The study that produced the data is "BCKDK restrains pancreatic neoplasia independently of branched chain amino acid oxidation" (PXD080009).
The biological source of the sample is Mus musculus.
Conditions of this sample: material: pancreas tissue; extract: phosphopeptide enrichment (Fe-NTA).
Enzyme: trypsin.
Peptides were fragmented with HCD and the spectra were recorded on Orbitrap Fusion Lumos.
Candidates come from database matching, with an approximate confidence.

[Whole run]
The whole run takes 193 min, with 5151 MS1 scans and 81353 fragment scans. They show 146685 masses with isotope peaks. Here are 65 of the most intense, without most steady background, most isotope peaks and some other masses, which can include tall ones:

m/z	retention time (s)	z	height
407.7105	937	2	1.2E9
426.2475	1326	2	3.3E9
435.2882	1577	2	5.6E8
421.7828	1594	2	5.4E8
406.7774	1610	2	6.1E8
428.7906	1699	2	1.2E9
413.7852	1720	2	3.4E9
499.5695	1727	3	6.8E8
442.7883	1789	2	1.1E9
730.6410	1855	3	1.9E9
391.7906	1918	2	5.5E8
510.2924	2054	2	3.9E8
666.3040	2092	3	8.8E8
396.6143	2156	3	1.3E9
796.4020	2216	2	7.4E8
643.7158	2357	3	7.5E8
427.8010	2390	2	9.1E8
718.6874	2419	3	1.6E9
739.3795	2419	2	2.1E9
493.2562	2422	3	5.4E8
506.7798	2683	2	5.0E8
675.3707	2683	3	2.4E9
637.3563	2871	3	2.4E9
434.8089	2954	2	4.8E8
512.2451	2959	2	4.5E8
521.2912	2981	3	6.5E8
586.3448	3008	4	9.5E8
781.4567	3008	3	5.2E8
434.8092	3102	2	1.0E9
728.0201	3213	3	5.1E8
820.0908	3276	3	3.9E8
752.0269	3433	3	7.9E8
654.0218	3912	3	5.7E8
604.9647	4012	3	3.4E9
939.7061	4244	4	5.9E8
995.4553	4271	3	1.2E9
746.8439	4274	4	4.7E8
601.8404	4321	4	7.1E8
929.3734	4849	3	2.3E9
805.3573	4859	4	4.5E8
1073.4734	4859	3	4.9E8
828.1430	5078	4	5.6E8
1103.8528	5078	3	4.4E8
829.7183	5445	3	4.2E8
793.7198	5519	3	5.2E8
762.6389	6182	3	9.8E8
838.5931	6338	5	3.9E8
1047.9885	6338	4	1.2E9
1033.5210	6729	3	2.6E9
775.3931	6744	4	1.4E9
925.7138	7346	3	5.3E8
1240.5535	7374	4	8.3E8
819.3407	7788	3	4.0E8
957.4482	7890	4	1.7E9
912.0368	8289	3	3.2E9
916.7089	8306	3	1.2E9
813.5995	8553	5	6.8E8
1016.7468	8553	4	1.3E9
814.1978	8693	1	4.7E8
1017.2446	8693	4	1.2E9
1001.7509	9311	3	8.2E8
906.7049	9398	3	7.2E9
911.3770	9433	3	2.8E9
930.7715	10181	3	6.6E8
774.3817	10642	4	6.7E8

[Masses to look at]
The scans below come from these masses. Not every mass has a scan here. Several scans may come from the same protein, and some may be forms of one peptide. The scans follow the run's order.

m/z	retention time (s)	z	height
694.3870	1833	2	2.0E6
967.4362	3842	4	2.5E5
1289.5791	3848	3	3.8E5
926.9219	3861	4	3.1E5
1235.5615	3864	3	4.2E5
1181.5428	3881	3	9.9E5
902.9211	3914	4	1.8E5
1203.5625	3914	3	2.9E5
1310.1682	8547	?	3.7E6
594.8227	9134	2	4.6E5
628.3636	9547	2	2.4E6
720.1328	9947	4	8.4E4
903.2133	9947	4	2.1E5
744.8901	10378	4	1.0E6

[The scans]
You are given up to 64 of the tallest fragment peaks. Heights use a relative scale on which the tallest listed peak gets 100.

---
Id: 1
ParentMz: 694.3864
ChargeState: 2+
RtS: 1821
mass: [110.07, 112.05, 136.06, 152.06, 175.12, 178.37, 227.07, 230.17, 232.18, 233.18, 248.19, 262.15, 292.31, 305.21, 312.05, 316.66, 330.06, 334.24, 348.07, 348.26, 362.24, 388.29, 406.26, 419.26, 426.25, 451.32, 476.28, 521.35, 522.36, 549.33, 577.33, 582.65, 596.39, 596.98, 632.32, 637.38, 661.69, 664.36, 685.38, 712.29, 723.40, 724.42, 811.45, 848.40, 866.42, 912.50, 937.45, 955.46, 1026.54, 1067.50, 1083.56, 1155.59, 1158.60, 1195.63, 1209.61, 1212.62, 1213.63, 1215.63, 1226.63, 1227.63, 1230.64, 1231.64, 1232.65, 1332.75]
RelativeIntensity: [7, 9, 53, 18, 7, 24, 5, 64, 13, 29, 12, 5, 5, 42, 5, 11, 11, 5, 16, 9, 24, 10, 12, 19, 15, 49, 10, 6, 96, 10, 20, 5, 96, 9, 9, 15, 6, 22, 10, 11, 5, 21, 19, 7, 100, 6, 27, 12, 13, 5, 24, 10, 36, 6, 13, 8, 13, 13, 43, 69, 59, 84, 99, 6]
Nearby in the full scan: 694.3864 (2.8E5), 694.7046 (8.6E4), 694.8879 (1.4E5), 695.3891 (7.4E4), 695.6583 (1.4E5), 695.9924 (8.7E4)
Fragment ions:
y1 +K(tmtpro): 451.32
y2 +A: 522.36
y3 +D: 637.38
y4 +S: 724.42
y5 +S: 811.45
y6 +T: 912.50
y8 +GG: 1026.54
b1 +(tmtpro)-G: 362.24
b2 +G: 419.26
b3 +G: 476.28
b4 +T: 577.33
b5 +S: 664.36
b7 +SD: 866.42
b8 +A: 937.45
b7-H2O: 848.40
a1: 334.24
a4: 549.33
parent-H2O 2+: 685.38
cleaved tag: 305.21
Top candidate: (tmtpro)-GGGTSSDAK(tmtpro)
Certainty: near certain
Protein: Hypoxia up-regulated protein 1 (Hyou1, Q9JKR6)

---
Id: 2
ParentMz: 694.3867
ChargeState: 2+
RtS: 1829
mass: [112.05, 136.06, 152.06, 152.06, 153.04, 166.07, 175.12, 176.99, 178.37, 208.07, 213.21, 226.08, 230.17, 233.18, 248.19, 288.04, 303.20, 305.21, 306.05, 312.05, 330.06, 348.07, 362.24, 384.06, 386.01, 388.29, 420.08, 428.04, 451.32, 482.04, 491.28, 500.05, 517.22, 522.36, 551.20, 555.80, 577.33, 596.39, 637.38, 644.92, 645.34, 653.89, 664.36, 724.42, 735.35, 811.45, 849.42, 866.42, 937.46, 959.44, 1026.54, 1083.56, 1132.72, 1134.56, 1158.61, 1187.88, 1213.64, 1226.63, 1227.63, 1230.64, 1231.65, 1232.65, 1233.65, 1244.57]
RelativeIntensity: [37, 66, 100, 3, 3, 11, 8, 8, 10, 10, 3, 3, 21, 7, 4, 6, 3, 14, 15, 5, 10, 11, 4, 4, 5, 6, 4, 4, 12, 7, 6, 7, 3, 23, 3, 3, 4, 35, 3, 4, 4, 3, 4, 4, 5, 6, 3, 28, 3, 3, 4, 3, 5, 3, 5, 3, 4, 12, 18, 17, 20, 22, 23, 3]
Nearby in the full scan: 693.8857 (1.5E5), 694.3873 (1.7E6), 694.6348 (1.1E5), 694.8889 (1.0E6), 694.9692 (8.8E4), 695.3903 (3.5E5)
The same precursor as scan 1 and at about the same time. The peaks in common include scan 1's b7, b8, y1, y2, y3, y4, y5 and y8.
Fragment ions:
y1 +K(tmtpro): 451.32
y2 +A: 522.36
y3 +D: 637.38
y4 +S: 724.42
y5 +S: 811.45
y8 +GGT: 1026.54
b1 +(tmtpro)-G: 362.24
b4 +GGT: 577.33
b5 +S: 664.36
b7 +SD: 866.42
b8 +A: 937.46
cleaved tag: 305.21
Top candidate: (tmtpro)-GGGTSSDAK(tmtpro)
Certainty: very likely
Protein: Hypoxia up-regulated protein 1 (Hyou1, Q9JKR6)

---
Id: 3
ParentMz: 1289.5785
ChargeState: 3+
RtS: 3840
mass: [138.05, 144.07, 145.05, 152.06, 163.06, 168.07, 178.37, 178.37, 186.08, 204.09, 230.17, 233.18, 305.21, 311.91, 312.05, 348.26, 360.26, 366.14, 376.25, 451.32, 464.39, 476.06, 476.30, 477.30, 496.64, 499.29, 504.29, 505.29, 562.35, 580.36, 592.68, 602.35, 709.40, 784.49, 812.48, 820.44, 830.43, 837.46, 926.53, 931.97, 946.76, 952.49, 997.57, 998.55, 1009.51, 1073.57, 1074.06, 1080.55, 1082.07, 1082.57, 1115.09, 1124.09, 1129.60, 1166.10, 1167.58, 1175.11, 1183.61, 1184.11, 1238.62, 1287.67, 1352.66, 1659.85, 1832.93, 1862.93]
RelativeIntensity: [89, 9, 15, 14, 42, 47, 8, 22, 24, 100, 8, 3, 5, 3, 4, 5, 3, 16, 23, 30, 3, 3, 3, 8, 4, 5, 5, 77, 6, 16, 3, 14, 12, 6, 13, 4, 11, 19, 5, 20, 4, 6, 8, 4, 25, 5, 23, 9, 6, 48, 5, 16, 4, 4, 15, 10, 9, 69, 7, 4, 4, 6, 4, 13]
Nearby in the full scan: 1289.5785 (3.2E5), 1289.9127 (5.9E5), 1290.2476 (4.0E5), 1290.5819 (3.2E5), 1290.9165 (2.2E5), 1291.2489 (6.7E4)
Fragment ions:
y1 +K(tmtpro): 451.32
y2 +E: 580.36
y3 +E: 709.40
y4 +Q: 837.46
y5 +D: 952.49
y6 +G: 1009.51
y7 +A: 1080.55
y8 +S: 1167.58
y9 +A: 1238.62
y10 +N: 1352.66
y13 +PPL: 1659.85
y13 2+: 830.43
b1 +(tmtpro)-A: 376.25
b2 +E: 505.29
b3 +P: 602.35
b5 +PL: 812.48
b6 +N: 926.53
b7 +A: 997.57
y2-H2O: 562.35
y4-NH3: 820.44
a1: 348.26
a2: 477.30
a5: 784.49
HexNAc fragment: 138.05
HexNAc fragment: 144.07
HexNAc-2H2O: 168.07
HexNAc-H2O: 186.08
HexNAc: 204.09
HexHexNAc: 366.14
Y0 2+: 1082.57
Y1 2+: 1184.11
cleaved tag: 305.21
Top candidate: (tmtpro)-AEPPLN(HexNAc2Hex8)ASAGDQEEK(tmtpro)
Certainty: very likely
Protein: Hypoxia up-regulated protein 1 (Hyou1, Q9JKR6)

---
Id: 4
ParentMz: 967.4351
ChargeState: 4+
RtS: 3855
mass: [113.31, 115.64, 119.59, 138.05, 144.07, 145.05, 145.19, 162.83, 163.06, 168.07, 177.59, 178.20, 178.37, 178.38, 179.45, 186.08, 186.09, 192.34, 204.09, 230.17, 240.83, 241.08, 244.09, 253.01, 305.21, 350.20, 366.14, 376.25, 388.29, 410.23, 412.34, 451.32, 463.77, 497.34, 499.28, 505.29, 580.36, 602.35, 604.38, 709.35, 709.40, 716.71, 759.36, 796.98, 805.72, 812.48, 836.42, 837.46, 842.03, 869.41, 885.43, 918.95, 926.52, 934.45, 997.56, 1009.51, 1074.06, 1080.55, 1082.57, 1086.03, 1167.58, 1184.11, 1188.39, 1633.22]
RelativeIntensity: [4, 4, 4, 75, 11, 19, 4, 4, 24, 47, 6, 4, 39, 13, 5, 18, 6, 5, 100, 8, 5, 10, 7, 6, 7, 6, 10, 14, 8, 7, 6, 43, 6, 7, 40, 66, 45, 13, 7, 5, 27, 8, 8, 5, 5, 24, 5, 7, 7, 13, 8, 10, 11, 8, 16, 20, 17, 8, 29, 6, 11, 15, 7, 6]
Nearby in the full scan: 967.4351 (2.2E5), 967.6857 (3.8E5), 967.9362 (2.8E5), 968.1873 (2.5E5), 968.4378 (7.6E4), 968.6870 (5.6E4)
Fragment ions:
y1 +K(tmtpro): 451.32
y2 +E: 580.36
y3 +E: 709.40
y4 +Q: 837.46
y6 +GD: 1009.51
y7 +A: 1080.55
y8 +S: 1167.58
b1 +(tmtpro)-A: 376.25
b2 +E: 505.29
b3 +P: 602.35
b5 +PL: 812.48
b6 +N: 926.52
b7 +A: 997.56
y4-H2O 2+: 410.23
HexNAc fragment: 138.05
HexNAc fragment: 144.07
HexNAc-2H2O: 168.07
HexNAc-H2O: 186.08
HexNAc: 204.09
HexHexNAc: 366.14
Y0 2+: 1082.57
Y1 2+: 1184.11
int NA: 186.09
int DQ: 244.09
cleaved tag: 305.21
Top candidate: (tmtpro)-AEPPLN(HexNAc2Hex8)ASAGDQEEK(tmtpro)
Certainty: very likely
Protein: Hypoxia up-regulated protein 1 (Hyou1, Q9JKR6)

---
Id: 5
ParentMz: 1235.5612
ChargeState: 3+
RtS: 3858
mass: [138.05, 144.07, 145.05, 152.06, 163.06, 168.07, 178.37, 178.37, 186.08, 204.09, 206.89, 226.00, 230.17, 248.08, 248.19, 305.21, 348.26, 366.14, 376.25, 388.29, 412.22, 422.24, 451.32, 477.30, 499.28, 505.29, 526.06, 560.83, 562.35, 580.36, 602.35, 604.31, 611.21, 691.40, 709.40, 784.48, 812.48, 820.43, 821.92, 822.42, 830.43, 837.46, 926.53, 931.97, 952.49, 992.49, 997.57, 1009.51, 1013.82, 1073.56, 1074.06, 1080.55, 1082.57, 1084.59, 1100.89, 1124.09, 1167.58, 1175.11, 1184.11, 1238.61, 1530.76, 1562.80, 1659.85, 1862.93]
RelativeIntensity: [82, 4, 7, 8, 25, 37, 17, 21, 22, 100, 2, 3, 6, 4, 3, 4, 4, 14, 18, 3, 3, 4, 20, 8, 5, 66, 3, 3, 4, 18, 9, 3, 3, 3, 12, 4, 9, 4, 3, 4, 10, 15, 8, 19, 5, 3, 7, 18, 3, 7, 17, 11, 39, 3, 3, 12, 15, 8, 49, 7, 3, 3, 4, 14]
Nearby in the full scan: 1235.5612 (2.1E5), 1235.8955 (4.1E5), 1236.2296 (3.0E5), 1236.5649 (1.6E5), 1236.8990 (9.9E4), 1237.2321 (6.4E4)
Fragment ions:
y1 +K(tmtpro): 451.32
y2 +E: 580.36
y3 +E: 709.40
y4 +Q: 837.46
y5 +D: 952.49
y6 +G: 1009.51
y7 +A: 1080.55
y8 +S: 1167.58
y9 +A: 1238.61
y12 +PLN: 1562.80
y13 +P: 1659.85
y13 2+: 830.43
b1 +(tmtpro)-A: 376.25
b2 +E: 505.29
b3 +P: 602.35
b5 +PL: 812.48
b6 +N: 926.53
b7 +A: 997.57
b8 +S: 1084.59
y2-H2O: 562.35
y3-H2O: 691.40
y4-NH3: 820.43
y6-NH3: 992.49
y13-NH3 2+: 821.92
a1: 348.26
a2: 477.30
HexNAc fragment: 138.05
HexNAc fragment: 144.07
HexNAc-2H2O: 168.07
HexNAc-H2O: 186.08
HexNAc: 204.09
HexHexNAc: 366.14
Y0 2+: 1082.57
Y1 2+: 1184.11
int PPLN: 422.24
cleaved tag: 305.21
y13-NH3 2+ iso1: 822.42
Top candidate: (tmtpro)-AEPPLN(HexNAc2Hex7)ASAGDQEEK(tmtpro)
Certainty: very likely
Protein: Hypoxia up-regulated protein 1 (Hyou1, Q9JKR6)

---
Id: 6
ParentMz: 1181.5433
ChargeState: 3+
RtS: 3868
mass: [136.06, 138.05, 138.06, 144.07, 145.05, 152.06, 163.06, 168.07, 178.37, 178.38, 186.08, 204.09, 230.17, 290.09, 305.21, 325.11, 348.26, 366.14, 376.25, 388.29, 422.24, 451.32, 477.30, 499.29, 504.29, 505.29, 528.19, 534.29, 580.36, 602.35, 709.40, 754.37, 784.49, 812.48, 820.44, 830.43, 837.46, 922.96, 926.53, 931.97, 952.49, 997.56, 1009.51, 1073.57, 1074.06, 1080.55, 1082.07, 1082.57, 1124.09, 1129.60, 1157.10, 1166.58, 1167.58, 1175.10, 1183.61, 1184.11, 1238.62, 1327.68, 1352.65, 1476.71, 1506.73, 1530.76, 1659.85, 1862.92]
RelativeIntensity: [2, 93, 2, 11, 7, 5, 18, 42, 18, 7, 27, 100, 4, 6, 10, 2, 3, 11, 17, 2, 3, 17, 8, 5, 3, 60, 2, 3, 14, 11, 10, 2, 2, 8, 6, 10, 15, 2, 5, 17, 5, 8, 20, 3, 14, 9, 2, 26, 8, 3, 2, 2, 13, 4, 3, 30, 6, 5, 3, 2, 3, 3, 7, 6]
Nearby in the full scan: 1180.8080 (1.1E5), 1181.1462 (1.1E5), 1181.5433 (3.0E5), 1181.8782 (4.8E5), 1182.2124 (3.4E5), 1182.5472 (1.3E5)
Fragment ions:
y1 +K(tmtpro): 451.32
y2 +E: 580.36
y3 +E: 709.40
y4 +Q: 837.46
y5 +D: 952.49
y6 +G: 1009.51
y7 +A: 1080.55
y8 +S: 1167.58
y9 +A: 1238.62
y10 +N: 1352.65
y13 +PPL: 1659.85
y13 2+: 830.43
b1 +(tmtpro)-A: 376.25
b2 +E: 505.29
b3 +P: 602.35
b5 +PL: 812.48
b6 +N: 926.53
b7 +A: 997.56
b11: 1327.68
y4-NH3: 820.44
a1: 348.26
a2: 477.30
a5: 784.49
HexNAc fragment: 138.05
HexNAc fragment: 144.07
HexNAc-2H2O: 168.07
HexNAc-H2O: 186.08
HexNAc: 204.09
HexHexNAc: 366.14
Hex2HexNAc: 528.19
Y0 2+: 1082.57
Y1 2+: 1184.11
int PPLN: 422.24
cleaved tag: 305.21
Top candidate: (tmtpro)-AEPPLN(HexNAc2Hex6)ASAGDQEEK(tmtpro)
Certainty: very likely
Protein: Hypoxia up-regulated protein 1 (Hyou1, Q9JKR6)

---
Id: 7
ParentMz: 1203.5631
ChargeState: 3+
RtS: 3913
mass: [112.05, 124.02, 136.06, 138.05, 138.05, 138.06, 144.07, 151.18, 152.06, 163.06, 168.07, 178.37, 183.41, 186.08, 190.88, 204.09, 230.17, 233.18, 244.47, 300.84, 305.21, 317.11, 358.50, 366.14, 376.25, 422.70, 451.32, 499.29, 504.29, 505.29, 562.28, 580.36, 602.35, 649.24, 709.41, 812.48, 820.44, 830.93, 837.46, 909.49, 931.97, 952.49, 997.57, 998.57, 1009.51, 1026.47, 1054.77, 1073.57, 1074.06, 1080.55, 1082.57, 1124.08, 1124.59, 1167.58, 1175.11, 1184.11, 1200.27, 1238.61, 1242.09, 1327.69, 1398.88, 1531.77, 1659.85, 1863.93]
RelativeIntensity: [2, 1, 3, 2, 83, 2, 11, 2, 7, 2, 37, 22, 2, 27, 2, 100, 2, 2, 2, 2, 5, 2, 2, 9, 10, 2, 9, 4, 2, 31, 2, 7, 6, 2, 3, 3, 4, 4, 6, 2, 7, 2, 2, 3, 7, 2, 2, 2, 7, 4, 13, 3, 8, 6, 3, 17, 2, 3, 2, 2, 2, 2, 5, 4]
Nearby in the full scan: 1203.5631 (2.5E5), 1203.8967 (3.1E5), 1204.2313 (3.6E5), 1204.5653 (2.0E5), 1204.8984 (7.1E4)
Fragment ions:
y1 +K(tmtpro): 451.32
y2 +E: 580.36
y3 +E: 709.41
y4 +Q: 837.46
y5 +D: 952.49
y6 +G: 1009.51
y7 +A: 1080.55
y8 +S: 1167.58
y9 +A: 1238.61
y13: 1659.85
b1 +(tmtpro)-A: 376.25
b2 +E: 505.29
b3 +P: 602.35
b5 +PL: 812.48
b7 +NA: 997.57
b11: 1327.69
y4-NH3: 820.44
b6-NH3: 909.49
HexNAc fragment: 138.05
HexNAc fragment: 144.07
HexNAc-2H2O: 168.07
HexNAc-H2O: 186.08
HexNAc: 204.09
HexHexNAc: 366.14
Y0 2+: 1082.57
Y1 2+: 1184.11
cleaved tag: 305.21
Top candidate: (tmtpro)-AEPPLNASAGDQEEK(tmtpro) with an N-glycan of about 1445 Da, composition not settled
Certainty: very likely
Protein: Hypoxia up-regulated protein 1 (Hyou1, Q9JKR6)

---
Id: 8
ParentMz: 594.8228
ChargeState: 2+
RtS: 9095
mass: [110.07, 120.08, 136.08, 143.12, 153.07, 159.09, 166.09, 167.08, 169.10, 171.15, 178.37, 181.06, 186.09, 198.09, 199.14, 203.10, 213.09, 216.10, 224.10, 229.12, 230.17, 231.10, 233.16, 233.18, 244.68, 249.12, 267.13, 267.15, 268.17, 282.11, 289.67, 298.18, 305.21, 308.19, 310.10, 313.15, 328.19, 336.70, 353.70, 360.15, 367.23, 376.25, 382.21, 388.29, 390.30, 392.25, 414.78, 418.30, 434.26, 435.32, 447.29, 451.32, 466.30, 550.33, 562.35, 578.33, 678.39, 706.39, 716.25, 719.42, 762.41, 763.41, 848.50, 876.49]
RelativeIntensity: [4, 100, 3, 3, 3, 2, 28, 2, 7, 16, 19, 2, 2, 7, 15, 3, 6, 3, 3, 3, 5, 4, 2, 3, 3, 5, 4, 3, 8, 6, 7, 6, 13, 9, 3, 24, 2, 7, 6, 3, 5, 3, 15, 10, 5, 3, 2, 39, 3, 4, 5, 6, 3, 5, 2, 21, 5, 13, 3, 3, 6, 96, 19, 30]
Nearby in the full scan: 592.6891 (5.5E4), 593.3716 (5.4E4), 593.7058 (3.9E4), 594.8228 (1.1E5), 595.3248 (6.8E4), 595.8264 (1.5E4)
Fragment ions:
y1 +F: 166.09
y2 +F: 313.15
b1 +(tmtpro)-L: 418.30
b2 +C(cam): 578.33
b3 +Q: 706.39
b4 +G: 763.41
b5 +L: 876.49
a1: 390.30
a2: 550.33
a3: 678.39
a5: 848.50
int QG: 186.09
imm. F: 120.08
cleaved tag: 305.21
Top candidate: (tmtpro)-LC(cam)QGLFF
Certainty: near certain
Protein: Hypoxia up-regulated protein 1 (Hyou1, Q9JKR6)

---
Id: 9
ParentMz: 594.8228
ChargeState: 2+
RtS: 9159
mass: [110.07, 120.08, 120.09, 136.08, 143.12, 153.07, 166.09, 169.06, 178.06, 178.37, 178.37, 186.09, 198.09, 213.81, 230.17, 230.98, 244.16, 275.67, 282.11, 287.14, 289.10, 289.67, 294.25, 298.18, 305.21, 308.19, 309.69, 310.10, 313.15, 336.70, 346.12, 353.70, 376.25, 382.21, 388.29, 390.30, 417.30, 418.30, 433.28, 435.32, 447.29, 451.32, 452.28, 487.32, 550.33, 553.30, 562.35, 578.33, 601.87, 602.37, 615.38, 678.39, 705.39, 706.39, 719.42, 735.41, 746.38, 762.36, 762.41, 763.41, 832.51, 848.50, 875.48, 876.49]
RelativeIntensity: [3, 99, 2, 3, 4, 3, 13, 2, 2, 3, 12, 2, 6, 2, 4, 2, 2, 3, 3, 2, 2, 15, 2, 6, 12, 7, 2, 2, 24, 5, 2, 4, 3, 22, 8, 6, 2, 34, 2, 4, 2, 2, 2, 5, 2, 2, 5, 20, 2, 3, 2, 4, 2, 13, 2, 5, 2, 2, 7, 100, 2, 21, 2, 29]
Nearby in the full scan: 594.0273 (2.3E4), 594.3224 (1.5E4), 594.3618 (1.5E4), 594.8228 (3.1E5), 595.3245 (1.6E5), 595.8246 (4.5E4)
The same precursor as scan 8. Shared peaks include scan 8's b1, b2, b3, b4, b5, y1 and y2.
Fragment ions:
y1 +F: 166.09
y2 +F: 313.15
b1 +(tmtpro)-L: 418.30
b2 +C(cam): 578.33
b3 +Q: 706.39
b4 +G: 763.41
b5 +L: 876.49
b4-NH3: 746.38
a1: 390.30
a2: 550.33
a3: 678.39
a4: 735.41
a5: 848.50
int QG: 186.09
int C(cam)Q: 289.10
int C(cam)QG: 346.12
imm. F: 120.08
cleaved tag: 305.21
Top candidate: (tmtpro)-LC(cam)QGLFF
Certainty: near certain
Protein: Hypoxia up-regulated protein 1 (Hyou1, Q9JKR6)

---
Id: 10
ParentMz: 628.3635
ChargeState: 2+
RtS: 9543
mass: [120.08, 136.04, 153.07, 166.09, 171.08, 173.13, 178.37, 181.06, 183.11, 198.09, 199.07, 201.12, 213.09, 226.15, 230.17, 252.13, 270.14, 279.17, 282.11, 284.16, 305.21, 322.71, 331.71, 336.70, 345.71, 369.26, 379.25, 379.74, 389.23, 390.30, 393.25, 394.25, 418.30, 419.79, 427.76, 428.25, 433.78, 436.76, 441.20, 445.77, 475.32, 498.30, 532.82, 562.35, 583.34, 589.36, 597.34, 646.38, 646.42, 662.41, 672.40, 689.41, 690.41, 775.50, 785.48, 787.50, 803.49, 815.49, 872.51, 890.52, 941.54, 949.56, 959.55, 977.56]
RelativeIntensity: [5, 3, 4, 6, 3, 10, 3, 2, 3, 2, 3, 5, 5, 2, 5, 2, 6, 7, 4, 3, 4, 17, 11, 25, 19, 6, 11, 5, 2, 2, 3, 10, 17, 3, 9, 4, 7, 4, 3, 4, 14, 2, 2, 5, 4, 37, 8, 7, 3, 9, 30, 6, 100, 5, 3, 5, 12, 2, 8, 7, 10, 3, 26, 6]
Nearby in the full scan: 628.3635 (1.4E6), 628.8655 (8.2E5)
Fragment ions:
y1 +F: 166.09
y2 +L: 279.17
b1 +(tmtpro)-L: 418.30
b2 +G: 475.32
b3 +N: 589.36
b4 +T: 690.41
b5 +I: 803.49
b6 +S: 890.52
b7 +S: 977.56
b4-H2O: 672.40
b5-H2O: 785.48
b6-H2O: 872.51
b7-H2O: 959.55
a1: 390.30
a4: 662.41
a5: 775.50
a7: 949.56
int IS-CO: 173.13
int IS-H2O: 183.11
int IS: 201.12
imm. F: 120.08
cleaved tag: 305.21
Top candidate: (tmtpro)-LGNTISSLF
Certainty: near certain
Protein: Hypoxia up-regulated protein 1 (Hyou1, Q9JKR6)

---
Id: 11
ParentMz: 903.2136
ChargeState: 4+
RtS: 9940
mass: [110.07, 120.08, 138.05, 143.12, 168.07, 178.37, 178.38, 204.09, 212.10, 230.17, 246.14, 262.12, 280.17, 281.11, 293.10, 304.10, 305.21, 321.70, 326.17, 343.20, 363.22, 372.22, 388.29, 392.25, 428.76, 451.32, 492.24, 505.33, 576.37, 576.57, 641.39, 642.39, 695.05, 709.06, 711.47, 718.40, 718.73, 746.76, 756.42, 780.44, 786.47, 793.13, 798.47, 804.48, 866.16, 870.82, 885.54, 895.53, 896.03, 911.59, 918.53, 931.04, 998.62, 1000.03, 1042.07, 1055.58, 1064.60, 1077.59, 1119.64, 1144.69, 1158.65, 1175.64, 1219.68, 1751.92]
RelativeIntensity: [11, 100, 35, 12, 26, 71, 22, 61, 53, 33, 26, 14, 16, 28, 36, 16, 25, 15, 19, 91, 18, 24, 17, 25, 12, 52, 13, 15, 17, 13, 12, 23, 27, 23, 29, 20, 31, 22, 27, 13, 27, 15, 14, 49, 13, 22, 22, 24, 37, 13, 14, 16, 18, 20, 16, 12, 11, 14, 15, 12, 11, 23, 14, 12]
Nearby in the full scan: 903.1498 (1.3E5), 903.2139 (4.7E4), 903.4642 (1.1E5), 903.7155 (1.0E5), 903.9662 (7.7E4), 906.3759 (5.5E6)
Fragment ions:
y1 +K(tmtpro): 451.32
y3 +FL: 711.47
y5 +SI: 911.59
y6 +S: 998.62
b2 +(tmtpro)-LS: 505.33
b3 +A: 576.37
b5 +LD: 804.48
b6 +N: 918.53
b8 +LL: 1144.69
b5-H2O: 786.47
HexNAc fragment: 138.05
HexNAc-2H2O: 168.07
HexNAc: 204.09
Y0 3+: 798.47
Y1 3+: 866.16
imm. H: 110.07
imm. F: 120.08
cleaved tag: 305.21
Top candidate: (tmtpro)-LSALDNLLN(HexNAc2Hex5)HSSIFLK(tmtpro)
Certainty: very likely
Protein: Hypoxia up-regulated protein 1 (Hyou1, Q9JKR6)

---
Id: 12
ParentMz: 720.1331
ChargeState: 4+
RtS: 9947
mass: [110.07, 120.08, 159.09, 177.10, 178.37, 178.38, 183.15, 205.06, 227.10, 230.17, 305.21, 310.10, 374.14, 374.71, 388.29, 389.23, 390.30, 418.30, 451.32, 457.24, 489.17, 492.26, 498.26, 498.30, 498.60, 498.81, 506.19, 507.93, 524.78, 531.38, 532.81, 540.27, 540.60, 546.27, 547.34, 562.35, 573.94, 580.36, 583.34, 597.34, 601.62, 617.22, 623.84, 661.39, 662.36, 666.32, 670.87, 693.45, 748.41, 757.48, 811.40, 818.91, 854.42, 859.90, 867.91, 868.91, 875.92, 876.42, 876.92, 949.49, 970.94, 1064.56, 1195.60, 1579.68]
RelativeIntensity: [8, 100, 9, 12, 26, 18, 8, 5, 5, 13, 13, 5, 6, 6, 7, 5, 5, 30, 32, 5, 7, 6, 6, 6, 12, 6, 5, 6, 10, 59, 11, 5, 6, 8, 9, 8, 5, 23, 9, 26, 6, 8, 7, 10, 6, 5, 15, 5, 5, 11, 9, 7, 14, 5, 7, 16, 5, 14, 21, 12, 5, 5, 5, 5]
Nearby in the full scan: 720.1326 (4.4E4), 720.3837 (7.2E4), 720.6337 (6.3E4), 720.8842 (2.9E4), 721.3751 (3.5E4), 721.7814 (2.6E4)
Fragment ions:
y1 +K(tmtpro): 451.32
y2 +E: 580.36
y3 +L: 693.45
b1 +(tmtpro)-L: 418.30
b2 +I: 531.38
b4 +PE: 757.48
y2-H2O: 562.35
a1: 390.30
int PEM(ox): 374.14
int PEM(ox)D: 489.17
int PEM(ox)DQ: 617.22
imm. F: 120.08
cleaved tag: 305.21
Top candidate: (tmtpro)-LIPEM(ox)DQVFTEVEMTTLEK(tmtpro)
Certainty: likely
Also possible: (tmtpro)-LIPEMDQVFTEVEM(ox)TTLEK(tmtpro) [long shot]
Protein: Hypoxia up-regulated protein 1 (Hyou1, Q9JKR6)

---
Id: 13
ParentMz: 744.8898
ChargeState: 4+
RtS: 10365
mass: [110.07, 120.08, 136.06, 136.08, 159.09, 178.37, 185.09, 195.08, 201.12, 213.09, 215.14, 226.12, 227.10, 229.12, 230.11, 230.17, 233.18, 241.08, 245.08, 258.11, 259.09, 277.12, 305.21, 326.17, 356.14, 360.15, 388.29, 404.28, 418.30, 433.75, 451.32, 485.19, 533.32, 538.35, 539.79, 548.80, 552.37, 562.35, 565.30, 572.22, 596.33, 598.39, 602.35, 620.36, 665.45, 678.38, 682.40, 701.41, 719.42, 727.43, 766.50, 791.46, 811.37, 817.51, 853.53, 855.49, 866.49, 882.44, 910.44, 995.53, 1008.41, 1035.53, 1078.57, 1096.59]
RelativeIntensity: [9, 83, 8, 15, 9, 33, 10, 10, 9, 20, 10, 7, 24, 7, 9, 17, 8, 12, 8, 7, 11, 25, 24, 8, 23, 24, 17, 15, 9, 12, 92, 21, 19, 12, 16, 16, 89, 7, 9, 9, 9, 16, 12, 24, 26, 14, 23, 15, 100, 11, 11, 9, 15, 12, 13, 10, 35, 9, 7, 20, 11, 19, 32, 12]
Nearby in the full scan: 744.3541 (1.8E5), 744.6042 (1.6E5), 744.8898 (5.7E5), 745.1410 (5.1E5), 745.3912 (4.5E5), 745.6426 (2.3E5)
Fragment ions:
y1 +K(tmtpro): 451.32
y2 +T: 552.37
y3 +L: 665.45
y4 +T: 766.50
y5 +S: 853.53
b1 +(tmtpro)-V: 404.28
b2 +E: 533.32
b3 +S: 620.36
b4 +V: 719.42
b5 +F: 866.49
b6 +E: 995.53
b7 +T: 1096.59
b3-H2O: 602.35
b4-H2O: 701.41
b7-H2O: 1078.57
int SP: 185.09
int VE-CO: 201.12
int TL: 215.14
int PE: 227.10
int VE: 229.12
int EE-H2O: 241.08
int ED: 245.08
int EE: 259.09
int FE: 277.12
int PEE: 356.14
int PEEE: 485.19
int PEEES: 572.22
imm. F: 120.08
cleaved tag: 305.21
Top candidate: (tmtpro)-VESVFETLVEDSPEEESTLTK(tmtpro)
Certainty: near certain
Protein: Hypoxia up-regulated protein 1 (Hyou1, Q9JKR6)

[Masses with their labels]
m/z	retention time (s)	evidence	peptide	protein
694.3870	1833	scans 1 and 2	(tmtpro)-GGGTSSDAK(tmtpro)	Hyou1
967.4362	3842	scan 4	(tmtpro)-AEPPLN(HexNAc2Hex8)ASAGDQEEK(tmtpro)	Hyou1
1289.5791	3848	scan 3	(tmtpro)-AEPPLN(HexNAc2Hex8)ASAGDQEEK(tmtpro)	Hyou1
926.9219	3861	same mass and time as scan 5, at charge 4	(tmtpro)-AEPPLN(HexNAc2Hex7)ASAGDQEEK(tmtpro)	Hyou1
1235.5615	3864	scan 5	(tmtpro)-AEPPLN(HexNAc2Hex7)ASAGDQEEK(tmtpro)	Hyou1
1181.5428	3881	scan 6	(tmtpro)-AEPPLN(HexNAc2Hex6)ASAGDQEEK(tmtpro)	Hyou1
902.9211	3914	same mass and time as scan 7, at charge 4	(tmtpro)-AEPPLNASAGDQEEK(tmtpro) carrying about 1445 Da of N-glycan of unsettled composition	Hyou1
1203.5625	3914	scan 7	(tmtpro)-AEPPLNASAGDQEEK(tmtpro) with an N-glycan of about 1445 Da, composition not settled	Hyou1
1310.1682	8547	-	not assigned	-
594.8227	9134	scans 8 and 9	(tmtpro)-LC(cam)QGLFF	Hyou1
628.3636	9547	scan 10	(tmtpro)-LGNTISSLF	Hyou1
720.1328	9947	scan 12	(tmtpro)-LIPEM(ox)DQVFTEVEMTTLEK(tmtpro) (site uncertain)	Hyou1
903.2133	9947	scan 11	(tmtpro)-LSALDNLLN(HexNAc2Hex5)HSSIFLK(tmtpro)	Hyou1
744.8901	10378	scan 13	(tmtpro)-VESVFETLVEDSPEEESTLTK(tmtpro)	Hyou1

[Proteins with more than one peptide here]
- Scans 1, 2, 3, 4, 5, 6, 7, 8, 9, 10, 11, 12 and 13: 7 peptides of Hypoxia up-regulated protein 1 (Hyou1, Q9JKR6). These scans cover residues 556-594, 804-810, 822-837, 841-859 and 926-940 of its 999 residues.